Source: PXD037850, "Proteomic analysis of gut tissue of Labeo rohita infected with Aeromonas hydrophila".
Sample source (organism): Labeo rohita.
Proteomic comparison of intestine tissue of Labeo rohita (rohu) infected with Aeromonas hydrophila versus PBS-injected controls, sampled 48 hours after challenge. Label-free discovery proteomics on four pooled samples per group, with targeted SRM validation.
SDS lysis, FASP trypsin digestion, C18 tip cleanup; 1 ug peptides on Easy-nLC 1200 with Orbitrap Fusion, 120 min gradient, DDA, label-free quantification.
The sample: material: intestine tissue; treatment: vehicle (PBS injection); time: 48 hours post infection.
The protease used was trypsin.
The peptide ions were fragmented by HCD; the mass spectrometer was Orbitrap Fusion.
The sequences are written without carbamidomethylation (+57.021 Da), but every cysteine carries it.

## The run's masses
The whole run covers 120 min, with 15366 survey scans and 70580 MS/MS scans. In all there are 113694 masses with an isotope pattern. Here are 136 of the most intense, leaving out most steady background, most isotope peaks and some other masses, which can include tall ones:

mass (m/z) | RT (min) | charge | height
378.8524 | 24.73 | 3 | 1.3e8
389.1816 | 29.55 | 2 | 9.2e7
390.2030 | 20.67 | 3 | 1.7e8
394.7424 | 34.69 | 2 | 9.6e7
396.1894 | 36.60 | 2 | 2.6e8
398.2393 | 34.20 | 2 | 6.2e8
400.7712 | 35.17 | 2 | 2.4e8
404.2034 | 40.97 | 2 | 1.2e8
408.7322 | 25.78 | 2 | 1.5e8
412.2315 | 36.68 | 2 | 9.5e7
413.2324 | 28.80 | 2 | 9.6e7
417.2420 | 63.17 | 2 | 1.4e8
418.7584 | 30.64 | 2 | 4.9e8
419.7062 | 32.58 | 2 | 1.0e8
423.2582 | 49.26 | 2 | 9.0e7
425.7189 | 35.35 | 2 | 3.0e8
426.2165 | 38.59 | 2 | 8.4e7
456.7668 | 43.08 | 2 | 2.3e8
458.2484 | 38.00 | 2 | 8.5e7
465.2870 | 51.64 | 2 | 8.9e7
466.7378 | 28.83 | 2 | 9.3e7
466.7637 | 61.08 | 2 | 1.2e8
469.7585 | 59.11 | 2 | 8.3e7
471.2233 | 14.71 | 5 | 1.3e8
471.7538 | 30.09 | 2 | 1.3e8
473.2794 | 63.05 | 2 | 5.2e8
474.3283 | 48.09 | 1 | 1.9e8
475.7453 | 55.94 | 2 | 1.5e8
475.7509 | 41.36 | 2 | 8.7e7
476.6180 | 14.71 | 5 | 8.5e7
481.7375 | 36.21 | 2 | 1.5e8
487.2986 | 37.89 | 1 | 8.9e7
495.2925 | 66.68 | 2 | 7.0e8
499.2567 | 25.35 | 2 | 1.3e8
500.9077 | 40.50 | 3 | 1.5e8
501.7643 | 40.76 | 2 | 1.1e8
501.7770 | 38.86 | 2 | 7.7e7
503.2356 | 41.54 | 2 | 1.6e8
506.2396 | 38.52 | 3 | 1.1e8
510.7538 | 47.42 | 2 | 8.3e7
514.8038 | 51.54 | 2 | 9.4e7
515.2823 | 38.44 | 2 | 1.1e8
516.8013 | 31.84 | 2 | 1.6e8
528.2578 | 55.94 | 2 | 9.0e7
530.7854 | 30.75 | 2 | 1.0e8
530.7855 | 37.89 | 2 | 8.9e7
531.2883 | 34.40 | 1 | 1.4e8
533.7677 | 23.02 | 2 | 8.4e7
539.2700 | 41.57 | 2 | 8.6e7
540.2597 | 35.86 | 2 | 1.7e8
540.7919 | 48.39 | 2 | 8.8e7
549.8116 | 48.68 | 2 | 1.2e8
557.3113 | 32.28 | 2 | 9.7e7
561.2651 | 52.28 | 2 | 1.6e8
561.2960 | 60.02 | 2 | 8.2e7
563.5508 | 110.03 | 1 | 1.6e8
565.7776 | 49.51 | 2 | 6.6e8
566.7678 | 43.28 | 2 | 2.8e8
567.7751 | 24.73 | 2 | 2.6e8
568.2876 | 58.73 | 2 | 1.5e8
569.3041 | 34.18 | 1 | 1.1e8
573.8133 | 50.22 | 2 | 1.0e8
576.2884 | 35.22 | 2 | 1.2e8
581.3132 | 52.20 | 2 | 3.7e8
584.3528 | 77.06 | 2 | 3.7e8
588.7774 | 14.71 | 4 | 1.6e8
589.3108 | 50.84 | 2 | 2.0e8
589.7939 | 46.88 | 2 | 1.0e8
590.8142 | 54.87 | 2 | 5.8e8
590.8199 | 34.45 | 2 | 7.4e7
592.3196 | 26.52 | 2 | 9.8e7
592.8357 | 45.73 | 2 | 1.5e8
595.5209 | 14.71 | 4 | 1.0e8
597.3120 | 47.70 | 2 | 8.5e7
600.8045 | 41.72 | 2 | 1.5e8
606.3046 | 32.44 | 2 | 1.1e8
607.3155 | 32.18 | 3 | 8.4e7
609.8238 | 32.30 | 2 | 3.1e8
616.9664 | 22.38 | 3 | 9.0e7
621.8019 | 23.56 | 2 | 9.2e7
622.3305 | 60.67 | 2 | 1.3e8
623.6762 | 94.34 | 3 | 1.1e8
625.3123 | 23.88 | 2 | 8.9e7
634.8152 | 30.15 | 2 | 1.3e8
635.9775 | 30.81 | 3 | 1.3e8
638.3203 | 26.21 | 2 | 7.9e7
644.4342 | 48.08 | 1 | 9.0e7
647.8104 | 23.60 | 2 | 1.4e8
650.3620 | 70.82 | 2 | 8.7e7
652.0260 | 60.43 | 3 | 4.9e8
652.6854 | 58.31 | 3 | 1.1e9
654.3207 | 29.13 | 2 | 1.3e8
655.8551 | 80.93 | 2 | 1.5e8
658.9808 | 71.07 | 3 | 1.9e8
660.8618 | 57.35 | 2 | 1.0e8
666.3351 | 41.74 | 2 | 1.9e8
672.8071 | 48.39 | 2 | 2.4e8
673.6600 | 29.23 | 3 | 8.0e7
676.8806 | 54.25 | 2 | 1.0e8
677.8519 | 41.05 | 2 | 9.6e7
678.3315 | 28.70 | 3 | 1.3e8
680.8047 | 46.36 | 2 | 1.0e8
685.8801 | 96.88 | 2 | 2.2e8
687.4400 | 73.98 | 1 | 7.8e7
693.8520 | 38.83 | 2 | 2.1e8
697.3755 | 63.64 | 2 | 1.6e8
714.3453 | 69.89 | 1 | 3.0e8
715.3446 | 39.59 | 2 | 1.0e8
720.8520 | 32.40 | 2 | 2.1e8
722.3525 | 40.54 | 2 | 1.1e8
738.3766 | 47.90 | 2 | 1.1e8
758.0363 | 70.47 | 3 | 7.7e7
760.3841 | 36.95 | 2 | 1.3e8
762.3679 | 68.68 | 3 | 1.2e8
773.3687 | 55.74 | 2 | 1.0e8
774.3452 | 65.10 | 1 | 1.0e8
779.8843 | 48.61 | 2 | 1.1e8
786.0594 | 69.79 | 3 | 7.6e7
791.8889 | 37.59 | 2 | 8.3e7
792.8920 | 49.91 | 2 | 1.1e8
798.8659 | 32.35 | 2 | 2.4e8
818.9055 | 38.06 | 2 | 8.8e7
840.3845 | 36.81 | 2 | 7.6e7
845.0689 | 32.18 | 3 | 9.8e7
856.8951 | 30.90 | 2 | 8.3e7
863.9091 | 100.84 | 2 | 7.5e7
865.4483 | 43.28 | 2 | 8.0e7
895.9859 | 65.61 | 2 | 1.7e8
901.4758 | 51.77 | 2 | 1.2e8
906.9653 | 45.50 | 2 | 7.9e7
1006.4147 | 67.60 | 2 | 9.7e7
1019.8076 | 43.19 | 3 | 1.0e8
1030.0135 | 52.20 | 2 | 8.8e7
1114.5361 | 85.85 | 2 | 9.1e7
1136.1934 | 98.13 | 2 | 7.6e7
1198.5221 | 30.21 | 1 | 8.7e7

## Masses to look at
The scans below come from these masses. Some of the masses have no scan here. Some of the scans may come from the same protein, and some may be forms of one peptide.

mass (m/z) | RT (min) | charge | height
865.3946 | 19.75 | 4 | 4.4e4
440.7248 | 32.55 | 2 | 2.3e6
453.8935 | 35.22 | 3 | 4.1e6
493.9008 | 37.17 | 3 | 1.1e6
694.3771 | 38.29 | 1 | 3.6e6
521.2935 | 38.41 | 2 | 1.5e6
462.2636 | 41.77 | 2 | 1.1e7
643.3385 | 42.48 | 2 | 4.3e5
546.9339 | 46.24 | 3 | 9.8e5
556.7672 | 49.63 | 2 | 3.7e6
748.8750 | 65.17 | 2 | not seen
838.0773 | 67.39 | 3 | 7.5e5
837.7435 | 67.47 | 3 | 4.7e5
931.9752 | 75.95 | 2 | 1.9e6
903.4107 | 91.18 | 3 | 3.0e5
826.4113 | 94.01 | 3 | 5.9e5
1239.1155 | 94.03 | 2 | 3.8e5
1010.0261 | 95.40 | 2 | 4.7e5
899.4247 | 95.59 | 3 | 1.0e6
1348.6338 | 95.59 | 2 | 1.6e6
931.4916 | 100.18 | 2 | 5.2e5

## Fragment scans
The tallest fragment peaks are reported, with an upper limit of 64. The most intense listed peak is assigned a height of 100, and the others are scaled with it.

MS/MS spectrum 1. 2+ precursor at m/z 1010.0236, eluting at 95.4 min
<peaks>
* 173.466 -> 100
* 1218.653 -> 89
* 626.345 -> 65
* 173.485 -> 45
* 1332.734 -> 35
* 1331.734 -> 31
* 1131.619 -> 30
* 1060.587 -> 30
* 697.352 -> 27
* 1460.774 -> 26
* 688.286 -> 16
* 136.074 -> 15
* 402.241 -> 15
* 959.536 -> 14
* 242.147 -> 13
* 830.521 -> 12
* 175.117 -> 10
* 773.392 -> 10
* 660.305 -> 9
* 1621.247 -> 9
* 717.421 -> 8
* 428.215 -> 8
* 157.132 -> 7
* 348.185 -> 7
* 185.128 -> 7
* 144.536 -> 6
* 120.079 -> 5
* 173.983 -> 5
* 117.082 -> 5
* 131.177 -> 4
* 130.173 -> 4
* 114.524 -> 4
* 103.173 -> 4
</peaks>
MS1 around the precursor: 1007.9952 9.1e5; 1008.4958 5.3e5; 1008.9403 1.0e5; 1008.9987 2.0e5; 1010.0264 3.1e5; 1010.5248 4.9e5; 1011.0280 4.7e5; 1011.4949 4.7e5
Peaks accounted for:
1218.653  y(11)
1332.734  y(12) 13C
1331.734  y(12)
1131.619  y(10)
1060.587  y(9)
1460.774  y(13)
688.286  b(7)
402.241  y(3)
959.536  y(8)
242.147  b(3)
175.117  y(1)
717.421  y(6)
428.215  b(5)
157.132  a(2)
185.128  b(2)
Assignment: LAGADMEISATELTTILNR 0.99
Source protein: Calpain-2 catalytic subunit-like protein (ROHU_023425, A0A498N161)

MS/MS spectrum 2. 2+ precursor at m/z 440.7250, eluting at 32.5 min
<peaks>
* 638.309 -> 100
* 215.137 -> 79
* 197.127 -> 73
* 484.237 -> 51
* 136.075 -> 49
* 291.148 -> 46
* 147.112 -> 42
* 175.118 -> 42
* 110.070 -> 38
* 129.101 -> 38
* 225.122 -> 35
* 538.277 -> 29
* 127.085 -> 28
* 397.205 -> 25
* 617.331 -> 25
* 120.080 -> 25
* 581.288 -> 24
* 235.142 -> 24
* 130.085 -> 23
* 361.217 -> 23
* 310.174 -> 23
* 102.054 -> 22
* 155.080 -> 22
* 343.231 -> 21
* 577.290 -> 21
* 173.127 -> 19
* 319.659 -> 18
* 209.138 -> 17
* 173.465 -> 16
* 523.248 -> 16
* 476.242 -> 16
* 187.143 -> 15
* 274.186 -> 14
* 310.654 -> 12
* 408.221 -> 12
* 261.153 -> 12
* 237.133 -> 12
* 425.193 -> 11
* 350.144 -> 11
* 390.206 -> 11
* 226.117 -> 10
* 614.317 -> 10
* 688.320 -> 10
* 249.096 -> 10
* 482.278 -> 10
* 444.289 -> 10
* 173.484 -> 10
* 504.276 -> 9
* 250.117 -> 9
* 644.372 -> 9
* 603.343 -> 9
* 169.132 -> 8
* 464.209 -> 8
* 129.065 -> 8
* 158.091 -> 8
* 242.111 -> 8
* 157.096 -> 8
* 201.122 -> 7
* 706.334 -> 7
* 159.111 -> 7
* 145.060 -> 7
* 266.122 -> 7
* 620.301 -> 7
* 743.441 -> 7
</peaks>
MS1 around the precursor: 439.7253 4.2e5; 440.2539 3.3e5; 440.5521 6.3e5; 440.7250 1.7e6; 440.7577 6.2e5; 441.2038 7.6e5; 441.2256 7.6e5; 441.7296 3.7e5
Peaks accounted for:
638.309  y(6)
215.137  a(2)
484.237  b(5)
136.075  Imm-Y
291.148  y(5) 2+
147.112  y(1)
129.101  y(1)-H2O
225.122  b(2)-H2O
127.085  int(GP-CO)
397.205  b(4)
581.288  y(5)
130.085  y(1)-NH3
310.174  y(2)
102.054  a(1)
155.080  int(GP)
319.659  y(6) 2+
310.654  y(6)-H2O 2+
242.111  int(GPS)
620.301  y(6)-H2O
Assignment: ELGPSSYK 0.99
Source protein: Calpain-2 catalytic subunit-like protein (ROHU_023425, A0A498N161)

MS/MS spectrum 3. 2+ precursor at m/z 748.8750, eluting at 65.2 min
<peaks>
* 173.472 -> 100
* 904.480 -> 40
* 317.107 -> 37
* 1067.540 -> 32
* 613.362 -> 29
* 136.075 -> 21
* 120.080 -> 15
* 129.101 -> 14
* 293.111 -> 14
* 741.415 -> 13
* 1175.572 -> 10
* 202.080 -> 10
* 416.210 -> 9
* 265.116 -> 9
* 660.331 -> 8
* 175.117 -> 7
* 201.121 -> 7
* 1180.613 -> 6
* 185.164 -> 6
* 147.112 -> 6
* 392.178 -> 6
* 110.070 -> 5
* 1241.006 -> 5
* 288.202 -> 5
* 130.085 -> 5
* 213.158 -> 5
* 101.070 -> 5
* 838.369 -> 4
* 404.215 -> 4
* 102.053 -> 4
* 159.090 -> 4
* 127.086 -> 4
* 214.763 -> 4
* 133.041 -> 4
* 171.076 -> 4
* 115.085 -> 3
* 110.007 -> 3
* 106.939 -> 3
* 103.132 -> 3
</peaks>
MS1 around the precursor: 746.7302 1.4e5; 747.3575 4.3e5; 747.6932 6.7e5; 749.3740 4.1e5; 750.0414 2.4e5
Peaks accounted for:
904.480  y(7)
317.107  b(3)
1067.540  y(8)
613.362  y(5)
136.075  Imm-Y
741.415  y(6)
202.080  b(2)
175.117  y(1)
1180.613  y(9)
185.164  int(VL-CO)
392.178  int(DLY)
288.202  y(2)
213.158  int(VL)
101.070  Imm-Q
102.053  Imm-E
Assignment: SNDLYYQPEVLR 0.99
Source protein: Pro convertase subtilisin kexin type 1 like (ROHU_030876, A0A498LPE7)

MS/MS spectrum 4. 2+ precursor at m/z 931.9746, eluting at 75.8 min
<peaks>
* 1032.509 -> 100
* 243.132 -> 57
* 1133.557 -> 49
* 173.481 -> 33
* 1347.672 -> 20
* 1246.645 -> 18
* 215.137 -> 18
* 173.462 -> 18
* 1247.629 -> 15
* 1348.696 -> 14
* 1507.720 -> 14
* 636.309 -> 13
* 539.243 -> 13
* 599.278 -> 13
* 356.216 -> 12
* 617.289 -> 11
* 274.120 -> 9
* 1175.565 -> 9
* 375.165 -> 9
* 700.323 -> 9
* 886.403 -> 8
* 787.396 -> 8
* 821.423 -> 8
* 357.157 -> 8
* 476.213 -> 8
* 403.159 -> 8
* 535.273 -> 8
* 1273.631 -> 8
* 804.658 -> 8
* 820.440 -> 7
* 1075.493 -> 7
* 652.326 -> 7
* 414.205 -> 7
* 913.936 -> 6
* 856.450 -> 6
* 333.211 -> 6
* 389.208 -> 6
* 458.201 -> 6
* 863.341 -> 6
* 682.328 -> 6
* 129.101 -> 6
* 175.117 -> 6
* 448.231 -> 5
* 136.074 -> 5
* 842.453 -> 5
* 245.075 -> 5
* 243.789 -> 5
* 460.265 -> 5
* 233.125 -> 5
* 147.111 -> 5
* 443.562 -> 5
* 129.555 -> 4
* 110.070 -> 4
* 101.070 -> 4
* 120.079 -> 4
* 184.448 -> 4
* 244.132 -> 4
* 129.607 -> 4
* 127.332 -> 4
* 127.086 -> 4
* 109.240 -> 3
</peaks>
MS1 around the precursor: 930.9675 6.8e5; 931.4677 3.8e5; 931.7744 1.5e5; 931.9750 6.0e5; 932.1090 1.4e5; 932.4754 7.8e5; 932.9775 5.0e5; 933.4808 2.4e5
Peaks accounted for:
1032.509  y(10)
243.132  b(2)
1133.557  y(11)
1347.672  y(13)
1246.645  y(12)
215.137  a(2)
1507.720  y(14)
636.309  y(6)
599.278  b(5)-H2O
356.216  b(3)
617.289  b(5)
274.120  int(IC)
375.165  int(ICT)
357.157  int(ICT-H2O)
476.213  int(CTLT)
403.159  int(EIC)
535.273  y(5)
820.440  y(8)
333.211  y(3)
129.101  y(1)-H2O
448.231  y(4)
147.111  y(1)
Assignment: IEICTLTPDAITSDSVK 0.99
Source protein: Calpain-2 catalytic subunit-like protein (ROHU_023425, A0A498N161)

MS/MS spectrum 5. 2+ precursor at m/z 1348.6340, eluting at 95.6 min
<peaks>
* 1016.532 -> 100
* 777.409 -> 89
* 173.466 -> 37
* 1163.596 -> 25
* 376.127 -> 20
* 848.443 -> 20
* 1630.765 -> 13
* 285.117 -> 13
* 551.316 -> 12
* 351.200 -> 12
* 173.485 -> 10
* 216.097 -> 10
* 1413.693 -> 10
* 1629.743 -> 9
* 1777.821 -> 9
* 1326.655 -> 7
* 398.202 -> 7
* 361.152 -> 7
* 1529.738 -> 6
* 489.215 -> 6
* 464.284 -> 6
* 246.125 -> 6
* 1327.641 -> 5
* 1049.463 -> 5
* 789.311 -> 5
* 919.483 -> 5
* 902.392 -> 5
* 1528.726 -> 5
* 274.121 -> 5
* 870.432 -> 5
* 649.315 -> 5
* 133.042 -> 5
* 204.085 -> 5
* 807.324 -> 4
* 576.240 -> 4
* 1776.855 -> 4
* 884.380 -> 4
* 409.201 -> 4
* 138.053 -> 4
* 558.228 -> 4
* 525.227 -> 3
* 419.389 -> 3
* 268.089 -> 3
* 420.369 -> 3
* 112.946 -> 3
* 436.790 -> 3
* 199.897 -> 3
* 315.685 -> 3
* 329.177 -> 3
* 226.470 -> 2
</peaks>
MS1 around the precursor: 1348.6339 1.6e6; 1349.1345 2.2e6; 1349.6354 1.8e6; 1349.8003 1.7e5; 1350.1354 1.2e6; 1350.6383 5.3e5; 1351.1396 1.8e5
Peaks accounted for:
1016.532  y(10)
777.409  y(7)
1163.596  y(11)
376.127  b(3)
848.443  y(8)
551.316  y(5)
351.200  y(3)
216.097  b(2)
1413.693  y(13)
1326.655  y(12)
361.152  int(CLS)
1529.738  y(14) 13C
489.215  b(4)
464.284  y(4)
246.125  int(CL-CO)
1049.463  b(10)-H2O
789.311  b(8)-H2O
919.483  y(9)
902.392  b(9)-H2O
1528.726  y(14)
274.121  int(CL)
133.042  Imm-C(cam)
807.324  b(8)
576.240  b(5)
1776.855  y(16)
558.228  b(5)-H2O
Assignment: SQCLSSGSLFTDSYFPAAPESLGFK 0.99
Source protein: Calpain-2 catalytic subunit-like protein (ROHU_023425, A0A498N161)

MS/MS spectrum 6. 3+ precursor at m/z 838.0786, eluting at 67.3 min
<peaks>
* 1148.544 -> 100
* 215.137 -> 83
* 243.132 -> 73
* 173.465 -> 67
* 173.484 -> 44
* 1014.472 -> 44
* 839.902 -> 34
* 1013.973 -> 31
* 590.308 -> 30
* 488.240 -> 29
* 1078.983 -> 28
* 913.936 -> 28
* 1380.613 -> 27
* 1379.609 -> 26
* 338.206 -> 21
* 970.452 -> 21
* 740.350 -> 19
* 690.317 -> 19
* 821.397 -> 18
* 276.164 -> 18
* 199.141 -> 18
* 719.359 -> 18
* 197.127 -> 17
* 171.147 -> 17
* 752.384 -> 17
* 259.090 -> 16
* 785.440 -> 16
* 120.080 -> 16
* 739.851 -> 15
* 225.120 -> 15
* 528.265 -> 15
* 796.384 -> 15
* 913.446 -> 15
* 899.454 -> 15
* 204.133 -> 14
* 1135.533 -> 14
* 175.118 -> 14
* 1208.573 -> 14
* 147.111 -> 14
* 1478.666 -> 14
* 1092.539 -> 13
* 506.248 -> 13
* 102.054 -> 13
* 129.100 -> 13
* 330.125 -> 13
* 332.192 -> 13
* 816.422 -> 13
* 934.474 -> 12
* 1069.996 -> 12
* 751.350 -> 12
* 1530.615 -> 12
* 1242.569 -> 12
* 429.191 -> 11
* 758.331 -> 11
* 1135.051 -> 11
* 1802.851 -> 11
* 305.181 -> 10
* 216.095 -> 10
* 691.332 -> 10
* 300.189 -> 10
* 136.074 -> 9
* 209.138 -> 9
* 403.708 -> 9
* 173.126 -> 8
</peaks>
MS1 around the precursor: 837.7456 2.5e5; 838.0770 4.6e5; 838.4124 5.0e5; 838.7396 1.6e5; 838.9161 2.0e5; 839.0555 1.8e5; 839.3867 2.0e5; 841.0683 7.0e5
Peaks accounted for:
215.137  a(2)
243.132  b(2)
1014.472  y(20) 2+ 13C
839.902  y(17) 2+
1013.973  y(20) 2+
590.308  y(6)
1380.613  y(14) 13C
1379.609  y(14)
338.206  b(3)-H2O
970.452  y(19) 2+
740.350  y(15) 2+ 13C
690.317  y(14) 2+
719.359  y(7)
120.080  Imm-F
739.851  y(15) 2+
225.120  b(2)-H2O
796.384  y(16) 2+
913.446  y(18) 2+
204.133  y(2)
147.111  y(1)
1478.666  y(15)
1092.539  y(11)
102.054  a(1)
129.100  y(1)-H2O
934.474  y(9)
1069.996  y(21)-NH3 2+
1135.051  y(22) 2+
305.181  y(3)
300.189  int(SLV)
Assignment: ELLESNFSLVGDDGTSKEPTSTGK selected as M+1 0.98
Source protein: PAT complex subunit CCDC47 (H4Q32_010114, A0ABQ8MU78)

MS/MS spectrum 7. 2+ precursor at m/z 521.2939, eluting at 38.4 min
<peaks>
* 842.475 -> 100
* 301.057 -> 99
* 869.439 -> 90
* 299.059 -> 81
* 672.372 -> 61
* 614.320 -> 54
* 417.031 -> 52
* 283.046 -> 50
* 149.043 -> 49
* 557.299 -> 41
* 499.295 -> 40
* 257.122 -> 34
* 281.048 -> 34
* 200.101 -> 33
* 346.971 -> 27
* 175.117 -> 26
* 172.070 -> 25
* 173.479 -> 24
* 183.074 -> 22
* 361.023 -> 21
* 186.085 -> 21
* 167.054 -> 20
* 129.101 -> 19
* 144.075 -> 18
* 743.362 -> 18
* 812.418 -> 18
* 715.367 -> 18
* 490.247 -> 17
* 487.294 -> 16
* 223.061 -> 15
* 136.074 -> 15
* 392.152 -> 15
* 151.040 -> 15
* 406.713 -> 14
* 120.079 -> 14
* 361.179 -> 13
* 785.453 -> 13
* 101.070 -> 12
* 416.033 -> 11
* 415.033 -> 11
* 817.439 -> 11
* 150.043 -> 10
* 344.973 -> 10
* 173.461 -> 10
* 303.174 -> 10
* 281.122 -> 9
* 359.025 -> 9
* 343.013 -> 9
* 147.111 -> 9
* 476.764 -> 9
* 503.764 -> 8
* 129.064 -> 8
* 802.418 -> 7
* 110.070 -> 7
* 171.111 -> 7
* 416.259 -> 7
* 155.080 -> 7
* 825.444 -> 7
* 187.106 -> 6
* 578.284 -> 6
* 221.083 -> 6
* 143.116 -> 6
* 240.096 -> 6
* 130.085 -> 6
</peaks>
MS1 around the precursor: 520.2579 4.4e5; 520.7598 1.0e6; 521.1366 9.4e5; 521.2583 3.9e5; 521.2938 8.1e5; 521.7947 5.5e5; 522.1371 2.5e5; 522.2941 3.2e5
Peaks accounted for:
842.475  y(8)
672.372  y(6)
257.122  b(3)
200.101  b(2)
175.117  y(1)
183.074  b(2)-NH3
487.294  y(4)
785.453  y(7)
101.070  Imm-Q
303.174  y(2)
416.259  y(3)
825.444  y(8)-NH3
240.096  b(3)-NH3
Assignment: AQGLGQALQR 0.99
Source protein: Pro convertase subtilisin kexin type 1 like (ROHU_030876, A0A498LPE7)

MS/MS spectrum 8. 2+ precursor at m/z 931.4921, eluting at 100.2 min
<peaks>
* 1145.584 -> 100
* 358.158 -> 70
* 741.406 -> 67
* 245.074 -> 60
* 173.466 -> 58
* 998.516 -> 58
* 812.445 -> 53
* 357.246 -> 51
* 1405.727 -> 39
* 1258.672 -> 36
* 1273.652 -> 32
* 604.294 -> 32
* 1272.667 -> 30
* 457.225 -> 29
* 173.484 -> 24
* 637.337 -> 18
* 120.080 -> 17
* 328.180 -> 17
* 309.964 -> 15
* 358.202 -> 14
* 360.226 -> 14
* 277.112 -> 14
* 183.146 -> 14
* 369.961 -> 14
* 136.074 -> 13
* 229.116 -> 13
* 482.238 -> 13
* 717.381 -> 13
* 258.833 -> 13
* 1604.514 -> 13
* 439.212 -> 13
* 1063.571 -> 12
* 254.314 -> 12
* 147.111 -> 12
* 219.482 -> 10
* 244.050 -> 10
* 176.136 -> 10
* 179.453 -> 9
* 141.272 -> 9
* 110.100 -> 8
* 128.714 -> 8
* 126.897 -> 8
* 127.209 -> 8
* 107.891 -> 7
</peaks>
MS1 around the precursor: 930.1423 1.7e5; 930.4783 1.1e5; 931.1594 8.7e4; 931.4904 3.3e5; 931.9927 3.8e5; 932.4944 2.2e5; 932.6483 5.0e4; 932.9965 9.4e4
Peaks accounted for:
245.074  b(2)
998.516  y(8)
1258.672  y(10)
604.294  b(5)
637.337  y(5)
120.080  Imm-F
360.226  int(FVL)
147.111  y(1)
Assignment: EDFVLFLFTLM(ox)TNKK 0.30; alternatively another sequence or form 0.70
Source protein: Short transient receptor potential channel 4-associated protein (H4Q32_023417, A0ABQ8M8H9), if the peptide is right

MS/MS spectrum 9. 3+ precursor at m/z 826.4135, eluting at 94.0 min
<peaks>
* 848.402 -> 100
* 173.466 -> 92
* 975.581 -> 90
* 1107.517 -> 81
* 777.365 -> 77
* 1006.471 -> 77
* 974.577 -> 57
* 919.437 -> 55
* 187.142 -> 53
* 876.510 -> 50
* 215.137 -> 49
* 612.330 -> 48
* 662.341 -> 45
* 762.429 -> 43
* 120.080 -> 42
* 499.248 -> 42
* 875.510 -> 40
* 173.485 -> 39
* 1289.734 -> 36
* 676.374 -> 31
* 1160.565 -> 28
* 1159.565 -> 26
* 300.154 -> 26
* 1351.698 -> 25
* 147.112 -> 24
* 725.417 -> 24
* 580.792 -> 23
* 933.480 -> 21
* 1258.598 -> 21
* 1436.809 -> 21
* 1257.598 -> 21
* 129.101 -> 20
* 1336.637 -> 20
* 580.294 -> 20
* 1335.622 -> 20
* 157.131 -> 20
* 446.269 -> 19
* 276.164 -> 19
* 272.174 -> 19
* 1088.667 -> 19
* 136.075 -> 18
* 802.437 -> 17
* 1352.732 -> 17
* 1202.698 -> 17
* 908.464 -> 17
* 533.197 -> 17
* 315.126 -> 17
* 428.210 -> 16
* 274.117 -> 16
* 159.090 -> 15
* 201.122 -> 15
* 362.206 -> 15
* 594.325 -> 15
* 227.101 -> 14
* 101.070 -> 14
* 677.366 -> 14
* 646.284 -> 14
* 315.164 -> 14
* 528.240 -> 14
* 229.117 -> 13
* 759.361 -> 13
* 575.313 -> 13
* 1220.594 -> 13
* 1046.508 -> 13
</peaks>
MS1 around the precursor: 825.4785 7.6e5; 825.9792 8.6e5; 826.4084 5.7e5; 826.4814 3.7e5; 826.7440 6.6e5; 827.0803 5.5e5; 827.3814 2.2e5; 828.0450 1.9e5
Peaks accounted for:
848.402  y(8)
1107.517  y(11)
777.365  y(7)
1006.471  y(10)
919.437  y(9)
612.330  b(7)
662.341  y(6)
499.248  b(6)
300.154  b(3)
725.417  b(8)
1258.598  b(13) 13C
1257.598  b(13)
1335.622  y(13)
157.131  a(2)
446.269  y(4)
276.164  y(2)
315.126  int(DAGA)
428.210  b(5)
594.325  b(7)-H2O
759.361  y(7)-H2O
575.313  y(5)
1220.594  y(12)
Assignment: ALDAGALLGCSIDITSAADSEAVTR 0.99
Source protein: Calpain-2 catalytic subunit-like protein (ROHU_023425, A0A498N161)
Apparently also in the isolation window: TLFSNIVLSGGSTLLK, 2+, precursor 825.48. Ions: y(1) 147.112, b(2) 215.137, b(3) 362.206, y(8) 762.429, y(9) 875.510, y(10) 974.577

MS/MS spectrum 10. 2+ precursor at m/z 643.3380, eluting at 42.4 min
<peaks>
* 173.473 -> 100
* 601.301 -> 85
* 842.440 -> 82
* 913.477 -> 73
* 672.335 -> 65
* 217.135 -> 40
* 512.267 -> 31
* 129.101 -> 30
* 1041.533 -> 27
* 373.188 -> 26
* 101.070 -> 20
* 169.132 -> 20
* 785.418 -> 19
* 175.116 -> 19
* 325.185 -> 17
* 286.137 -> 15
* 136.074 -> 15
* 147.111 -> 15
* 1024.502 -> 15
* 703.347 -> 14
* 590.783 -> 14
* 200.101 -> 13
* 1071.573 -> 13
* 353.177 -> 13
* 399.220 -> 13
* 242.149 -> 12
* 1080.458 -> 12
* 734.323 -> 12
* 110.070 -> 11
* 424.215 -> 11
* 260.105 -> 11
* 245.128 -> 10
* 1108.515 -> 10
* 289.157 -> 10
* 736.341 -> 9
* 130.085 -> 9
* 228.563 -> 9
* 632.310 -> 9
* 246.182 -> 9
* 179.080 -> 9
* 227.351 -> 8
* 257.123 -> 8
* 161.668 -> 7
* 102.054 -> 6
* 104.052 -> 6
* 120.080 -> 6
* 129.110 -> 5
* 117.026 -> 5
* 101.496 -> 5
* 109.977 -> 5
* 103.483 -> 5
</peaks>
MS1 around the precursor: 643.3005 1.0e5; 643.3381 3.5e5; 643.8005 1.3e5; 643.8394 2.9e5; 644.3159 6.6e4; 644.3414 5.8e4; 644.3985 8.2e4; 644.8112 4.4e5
Peaks accounted for:
601.301  y(5)
842.440  y(8)
913.477  y(9)
672.335  y(6)
217.135  a(2)
512.267  y(10)-H2O 2+
1041.533  y(10)
373.188  b(3)
101.070  Imm-Q
785.418  y(7)
175.116  y(1)
1024.502  y(10)-NH3
200.101  int(QA)
242.149  int(AGL)
260.105  int(MQ)
245.128  b(2)
289.157  y(2)
257.123  int(QAG)
104.052  Imm-M
Assignment: LMQAGLAPNTNR 0.99
Source protein: Pro convertase subtilisin kexin type 1 like (ROHU_030876, A0A498LPE7)

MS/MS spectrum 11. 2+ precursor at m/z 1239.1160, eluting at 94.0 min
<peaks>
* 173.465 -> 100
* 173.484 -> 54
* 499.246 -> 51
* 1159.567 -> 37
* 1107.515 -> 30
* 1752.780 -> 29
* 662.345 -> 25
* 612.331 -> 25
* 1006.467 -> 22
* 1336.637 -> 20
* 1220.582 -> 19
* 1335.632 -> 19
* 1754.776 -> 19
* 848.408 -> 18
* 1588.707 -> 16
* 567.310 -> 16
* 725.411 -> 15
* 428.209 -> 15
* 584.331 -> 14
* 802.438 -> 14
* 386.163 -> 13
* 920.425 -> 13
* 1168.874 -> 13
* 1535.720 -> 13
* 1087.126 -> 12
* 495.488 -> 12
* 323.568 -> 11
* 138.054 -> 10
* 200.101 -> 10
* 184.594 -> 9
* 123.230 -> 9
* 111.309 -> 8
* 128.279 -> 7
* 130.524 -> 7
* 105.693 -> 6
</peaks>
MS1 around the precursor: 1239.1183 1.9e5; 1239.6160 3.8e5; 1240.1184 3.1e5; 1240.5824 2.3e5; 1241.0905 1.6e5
Same neutral mass as scan 9, at another charge and at about the same time. Shared peaks include that scan's b(7), b(8), y(6), y(8), y(10), y(11), y(12) and y(13).
Peaks accounted for:
499.246  b(6)
1107.515  y(11)
1752.780  y(17)
662.345  y(6)
612.331  b(7)
1006.467  y(10)
1336.637  y(13) 13C
1220.582  y(12)
1335.632  y(13)
848.408  y(8)
725.411  b(8)
428.209  b(5)
584.331  a(7)
1535.720  y(15)
200.101  int(AGA)
Assignment: ALDAGALLGCSIDITSAADSEAVTR 0.90
Source protein: Calpain-2 catalytic subunit-like protein (ROHU_023425, A0A498N161)

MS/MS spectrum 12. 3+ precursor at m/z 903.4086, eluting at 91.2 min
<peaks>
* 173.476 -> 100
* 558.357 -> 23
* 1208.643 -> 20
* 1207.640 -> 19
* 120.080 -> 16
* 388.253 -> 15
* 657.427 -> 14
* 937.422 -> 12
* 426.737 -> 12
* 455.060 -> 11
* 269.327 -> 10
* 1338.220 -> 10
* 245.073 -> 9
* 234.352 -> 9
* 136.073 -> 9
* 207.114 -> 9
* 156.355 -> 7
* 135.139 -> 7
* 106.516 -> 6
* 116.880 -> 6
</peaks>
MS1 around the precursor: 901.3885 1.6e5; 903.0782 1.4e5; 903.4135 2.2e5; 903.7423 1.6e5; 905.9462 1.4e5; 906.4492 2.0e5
Peaks accounted for:
558.357  y(5)
1208.643  y(11) 13C
1207.640  y(11)
120.080  Imm-F
388.253  y(3)
657.427  y(6)
Assignment: LNEEDDDPDDNEVGCSFVVGLIQK selected as M+1 0.60; alternatively another sequence or form 0.40
Source protein: Calpain-2 catalytic subunit-like protein (ROHU_023425, A0A498N161), if the peptide is right

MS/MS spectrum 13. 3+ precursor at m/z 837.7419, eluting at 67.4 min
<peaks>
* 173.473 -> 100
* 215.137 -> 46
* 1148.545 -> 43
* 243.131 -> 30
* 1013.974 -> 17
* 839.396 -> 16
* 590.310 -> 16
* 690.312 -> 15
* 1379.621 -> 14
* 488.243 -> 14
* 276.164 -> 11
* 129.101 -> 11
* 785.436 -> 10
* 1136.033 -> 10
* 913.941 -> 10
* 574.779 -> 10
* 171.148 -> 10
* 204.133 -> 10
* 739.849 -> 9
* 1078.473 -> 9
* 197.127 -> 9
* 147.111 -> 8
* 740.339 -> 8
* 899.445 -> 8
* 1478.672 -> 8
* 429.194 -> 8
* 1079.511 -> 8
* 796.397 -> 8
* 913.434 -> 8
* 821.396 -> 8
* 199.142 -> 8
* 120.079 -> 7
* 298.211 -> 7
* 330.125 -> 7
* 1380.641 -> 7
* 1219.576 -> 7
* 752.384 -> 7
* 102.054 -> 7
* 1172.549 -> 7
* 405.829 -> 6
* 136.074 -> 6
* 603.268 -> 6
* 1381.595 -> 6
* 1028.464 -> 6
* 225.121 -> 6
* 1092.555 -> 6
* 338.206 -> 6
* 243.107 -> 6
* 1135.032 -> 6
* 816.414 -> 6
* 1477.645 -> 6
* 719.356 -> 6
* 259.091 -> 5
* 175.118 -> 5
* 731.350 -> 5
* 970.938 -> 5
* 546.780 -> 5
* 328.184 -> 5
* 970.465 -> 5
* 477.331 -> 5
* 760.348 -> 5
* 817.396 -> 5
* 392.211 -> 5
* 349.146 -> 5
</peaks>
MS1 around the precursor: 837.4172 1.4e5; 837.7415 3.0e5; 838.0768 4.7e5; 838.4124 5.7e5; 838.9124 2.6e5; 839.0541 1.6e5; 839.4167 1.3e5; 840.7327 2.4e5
Peaks accounted for:
215.137  a(2)
243.131  b(2)
1013.974  y(20) 2+
590.310  y(6)
690.312  y(14) 2+
1379.621  y(14)
129.101  y(1)-H2O
913.941  y(18) 2+ 13C
204.133  y(2)
739.849  y(15) 2+
147.111  y(1)
1478.672  y(15)
796.397  y(16) 2+
913.434  y(18) 2+
120.079  Imm-F
102.054  a(1)
225.121  b(2)-H2O
1092.555  y(11)
338.206  b(3)-H2O
1135.032  y(22) 2+
719.356  y(7)
731.350  y(15)-NH3 2+
546.780  y(11) 2+
970.465  y(19) 2+
392.211  y(4)
349.146  int(SNF)
Assignment: ELLESNFSLVGDDGTSKEPTSTGK 0.99
Source protein: PAT complex subunit CCDC47 (H4Q32_010114, A0ABQ8MU78)

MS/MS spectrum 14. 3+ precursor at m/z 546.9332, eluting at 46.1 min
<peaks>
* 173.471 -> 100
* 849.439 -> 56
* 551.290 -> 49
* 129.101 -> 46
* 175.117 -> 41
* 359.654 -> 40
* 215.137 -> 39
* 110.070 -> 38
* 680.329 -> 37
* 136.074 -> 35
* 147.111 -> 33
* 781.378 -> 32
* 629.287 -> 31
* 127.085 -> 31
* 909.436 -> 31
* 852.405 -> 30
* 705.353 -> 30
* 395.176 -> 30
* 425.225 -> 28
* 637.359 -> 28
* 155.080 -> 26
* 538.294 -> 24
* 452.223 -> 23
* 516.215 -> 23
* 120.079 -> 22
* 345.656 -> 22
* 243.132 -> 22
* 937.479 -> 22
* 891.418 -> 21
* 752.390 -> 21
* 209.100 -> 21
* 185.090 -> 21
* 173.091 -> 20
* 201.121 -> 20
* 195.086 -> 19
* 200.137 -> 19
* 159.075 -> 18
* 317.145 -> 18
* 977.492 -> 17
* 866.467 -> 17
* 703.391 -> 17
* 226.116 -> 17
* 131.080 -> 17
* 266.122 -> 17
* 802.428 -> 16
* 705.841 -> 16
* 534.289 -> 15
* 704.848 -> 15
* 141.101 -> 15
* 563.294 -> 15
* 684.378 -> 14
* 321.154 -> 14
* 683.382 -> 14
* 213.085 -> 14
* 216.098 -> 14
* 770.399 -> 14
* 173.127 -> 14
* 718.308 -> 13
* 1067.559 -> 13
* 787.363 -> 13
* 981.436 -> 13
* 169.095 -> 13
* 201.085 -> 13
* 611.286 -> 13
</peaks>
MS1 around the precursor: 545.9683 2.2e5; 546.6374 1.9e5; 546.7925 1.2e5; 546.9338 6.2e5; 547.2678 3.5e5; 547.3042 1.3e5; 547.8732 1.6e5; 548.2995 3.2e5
Peaks accounted for:
551.290  y(4)
175.117  y(1)
110.070  Imm-H
680.329  y(5)
136.074  Imm-Y
781.378  y(6)
909.436  y(8)
852.405  y(7)
452.223  y(3)
516.215  b(5)
891.418  y(8)-H2O
195.086  b(2)
266.122  b(3)
321.154  y(2)-NH3
787.363  b(8)
611.286  b(6)-H2O
Assignment: GHAYSLTGATEVNYR 0.99
Source protein: Calpain-2 catalytic subunit-like protein (ROHU_023425, A0A498N161)

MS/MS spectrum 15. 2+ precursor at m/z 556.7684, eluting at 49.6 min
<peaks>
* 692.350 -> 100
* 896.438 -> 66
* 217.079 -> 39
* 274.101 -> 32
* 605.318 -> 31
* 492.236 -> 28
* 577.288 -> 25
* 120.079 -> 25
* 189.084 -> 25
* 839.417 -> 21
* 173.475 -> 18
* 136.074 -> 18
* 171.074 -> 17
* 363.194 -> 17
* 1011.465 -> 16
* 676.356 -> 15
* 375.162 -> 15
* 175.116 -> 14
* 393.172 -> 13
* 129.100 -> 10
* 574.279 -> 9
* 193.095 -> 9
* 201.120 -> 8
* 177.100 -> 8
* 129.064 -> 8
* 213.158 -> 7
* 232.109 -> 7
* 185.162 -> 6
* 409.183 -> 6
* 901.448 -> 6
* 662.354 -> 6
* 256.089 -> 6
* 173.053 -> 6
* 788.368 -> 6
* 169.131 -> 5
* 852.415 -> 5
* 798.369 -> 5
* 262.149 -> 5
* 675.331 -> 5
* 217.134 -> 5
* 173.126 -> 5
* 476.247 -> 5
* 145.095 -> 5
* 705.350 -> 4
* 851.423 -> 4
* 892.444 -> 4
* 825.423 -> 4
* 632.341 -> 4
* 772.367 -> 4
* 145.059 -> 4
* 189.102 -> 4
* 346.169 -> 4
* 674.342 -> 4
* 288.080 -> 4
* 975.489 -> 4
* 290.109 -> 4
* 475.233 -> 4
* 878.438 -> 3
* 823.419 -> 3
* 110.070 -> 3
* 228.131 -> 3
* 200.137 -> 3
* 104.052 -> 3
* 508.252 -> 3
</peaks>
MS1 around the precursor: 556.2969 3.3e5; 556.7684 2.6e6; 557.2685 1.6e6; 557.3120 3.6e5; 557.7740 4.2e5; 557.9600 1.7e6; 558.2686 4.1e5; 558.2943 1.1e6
Peaks accounted for:
692.350  y(6)
896.438  y(8)
217.079  b(2)
274.101  b(3)
605.318  y(5)
492.236  y(4)
120.079  Imm-F
189.084  a(2)
839.417  y(7)
363.194  y(3)
1011.465  y(9)
175.116  y(1)
201.120  int(SL)
256.089  b(3)-H2O
173.053  int(DG)
262.149  y(2)
675.331  y(6)-NH3
173.126  int(SL-CO)
145.059  int(DG-CO)
346.169  y(3)-NH3
674.342  y(6)-H2O
878.438  y(8)-H2O
Assignment: TDGFSLETSR 0.90
Source protein: Calpain-2 catalytic subunit-like protein (ROHU_023425, A0A498N161)

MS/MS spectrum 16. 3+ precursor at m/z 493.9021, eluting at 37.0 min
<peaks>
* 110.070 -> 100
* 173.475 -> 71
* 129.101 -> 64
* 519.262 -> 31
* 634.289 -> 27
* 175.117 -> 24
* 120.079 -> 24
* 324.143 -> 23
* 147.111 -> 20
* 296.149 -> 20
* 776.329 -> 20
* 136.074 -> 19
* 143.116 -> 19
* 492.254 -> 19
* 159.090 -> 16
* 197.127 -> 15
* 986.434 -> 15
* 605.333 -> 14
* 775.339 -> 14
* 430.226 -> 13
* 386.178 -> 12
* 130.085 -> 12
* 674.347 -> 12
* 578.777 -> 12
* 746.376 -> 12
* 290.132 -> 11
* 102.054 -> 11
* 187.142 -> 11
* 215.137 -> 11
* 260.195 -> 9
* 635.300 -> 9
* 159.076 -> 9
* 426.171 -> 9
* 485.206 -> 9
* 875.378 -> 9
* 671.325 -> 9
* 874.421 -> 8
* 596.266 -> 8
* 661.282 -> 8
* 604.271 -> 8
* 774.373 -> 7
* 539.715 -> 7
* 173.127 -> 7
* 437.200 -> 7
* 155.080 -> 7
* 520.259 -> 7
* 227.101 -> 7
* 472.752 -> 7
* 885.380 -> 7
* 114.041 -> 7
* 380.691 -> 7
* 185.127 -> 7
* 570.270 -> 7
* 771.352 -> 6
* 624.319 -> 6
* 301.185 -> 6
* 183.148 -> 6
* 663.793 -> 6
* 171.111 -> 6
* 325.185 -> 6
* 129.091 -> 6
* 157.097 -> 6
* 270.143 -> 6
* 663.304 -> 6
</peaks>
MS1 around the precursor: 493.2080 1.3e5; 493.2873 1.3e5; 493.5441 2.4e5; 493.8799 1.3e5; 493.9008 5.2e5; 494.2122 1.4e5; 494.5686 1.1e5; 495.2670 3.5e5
Peaks accounted for:
110.070  Imm-H
519.262  y(4)
634.289  y(5)
175.117  y(1)
324.143  b(2)
296.149  a(2)
159.090  Imm-W
986.434  y(8)
386.178  y(6) 2+
578.777  y(10) 2+
485.206  y(8)-NH3 2+
885.380  y(7)
771.352  y(6)
663.304  y(11)-NH3 2+
Assignment: HWAVTNHDGTWR 0.99
Source protein: Calpain-2 catalytic subunit-like protein (ROHU_023425, A0A498N161)

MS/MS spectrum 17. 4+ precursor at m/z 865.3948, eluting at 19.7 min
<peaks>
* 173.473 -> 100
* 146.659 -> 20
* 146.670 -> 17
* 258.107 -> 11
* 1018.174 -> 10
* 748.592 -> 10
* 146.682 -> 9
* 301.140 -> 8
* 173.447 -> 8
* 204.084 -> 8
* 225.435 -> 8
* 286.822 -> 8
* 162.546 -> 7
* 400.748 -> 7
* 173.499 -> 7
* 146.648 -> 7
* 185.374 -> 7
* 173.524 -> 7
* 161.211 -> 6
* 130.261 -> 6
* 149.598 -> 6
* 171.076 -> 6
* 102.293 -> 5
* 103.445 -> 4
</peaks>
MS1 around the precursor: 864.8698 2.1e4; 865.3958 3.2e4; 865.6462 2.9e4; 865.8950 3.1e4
Peaks accounted for: -
Assignment: no confident match

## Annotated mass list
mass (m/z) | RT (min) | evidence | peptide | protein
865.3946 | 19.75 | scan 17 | not assigned | -
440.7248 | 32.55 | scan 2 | ELGPSSYK | Calpain-2 catalytic subunit-like protein (A0A498N161)
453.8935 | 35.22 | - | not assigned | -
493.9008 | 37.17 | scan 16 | HWAVTNHDGTWR | Calpain-2 catalytic subunit-like protein (A0A498N161)
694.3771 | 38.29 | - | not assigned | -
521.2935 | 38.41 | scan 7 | AQGLGQALQR | Pro convertase subtilisin kexin type 1 like (A0A498LPE7)
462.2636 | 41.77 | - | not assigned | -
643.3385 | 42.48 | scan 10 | LMQAGLAPNTNR | Pro convertase subtilisin kexin type 1 like (A0A498LPE7)
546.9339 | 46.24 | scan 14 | GHAYSLTGATEVNYR | Calpain-2 catalytic subunit-like protein (A0A498N161)
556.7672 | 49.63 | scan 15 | TDGFSLETSR | Calpain-2 catalytic subunit-like protein (A0A498N161)
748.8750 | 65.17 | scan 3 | SNDLYYQPEVLR | Pro convertase subtilisin kexin type 1 like (A0A498LPE7)
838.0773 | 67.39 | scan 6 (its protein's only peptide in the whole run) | ELLESNFSLVGDDGTSKEPTSTGK selected as M+1 | PAT complex subunit CCDC47 (A0ABQ8MU78) (rests on one peptide)
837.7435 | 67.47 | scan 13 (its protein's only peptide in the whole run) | ELLESNFSLVGDDGTSKEPTSTGK | PAT complex subunit CCDC47 (A0ABQ8MU78) (rests on one peptide)
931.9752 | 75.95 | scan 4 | IEICTLTPDAITSDSVK | Calpain-2 catalytic subunit-like protein (A0A498N161)
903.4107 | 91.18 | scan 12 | LNEEDDDPDDNEVGCSFVVGLIQK selected as M+1 (uncertain) | Calpain-2 catalytic subunit-like protein (A0A498N161), if the peptide is right
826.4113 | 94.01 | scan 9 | ALDAGALLGCSIDITSAADSEAVTR | Calpain-2 catalytic subunit-like protein (A0A498N161)
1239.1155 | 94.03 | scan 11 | ALDAGALLGCSIDITSAADSEAVTR | Calpain-2 catalytic subunit-like protein (A0A498N161)
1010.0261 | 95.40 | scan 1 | LAGADMEISATELTTILNR | Calpain-2 catalytic subunit-like protein (A0A498N161)
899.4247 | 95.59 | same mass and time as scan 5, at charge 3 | SQCLSSGSLFTDSYFPAAPESLGFK | Calpain-2 catalytic subunit-like protein (A0A498N161)
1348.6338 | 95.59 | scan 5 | SQCLSSGSLFTDSYFPAAPESLGFK | Calpain-2 catalytic subunit-like protein (A0A498N161)
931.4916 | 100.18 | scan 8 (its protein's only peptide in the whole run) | EDFVLFLFTLM(ox)TNKK (only a guess) | Short transient receptor potential channel 4-associated protein (A0ABQ8M8H9), if the peptide is right (rests on one peptide)

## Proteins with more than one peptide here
- Scans 1, 2, 4, 5, 9, 11, 14, 15 and 16: 8 peptides of Calpain-2 catalytic subunit-like protein (ROHU_023425, A0A498N161). These scans cover residues 37-69, 197-221, 227-241, 302-330, 505-523 and 533-542 of its 580 residues. Scan 12 may belong here too.
- Scans 3, 7 and 10: 3 peptides of Pro convertase subtilisin kexin type 1 like (ROHU_030876, A0A498LPE7). These scans cover residues 530-551 and 639-650 of its 794 residues.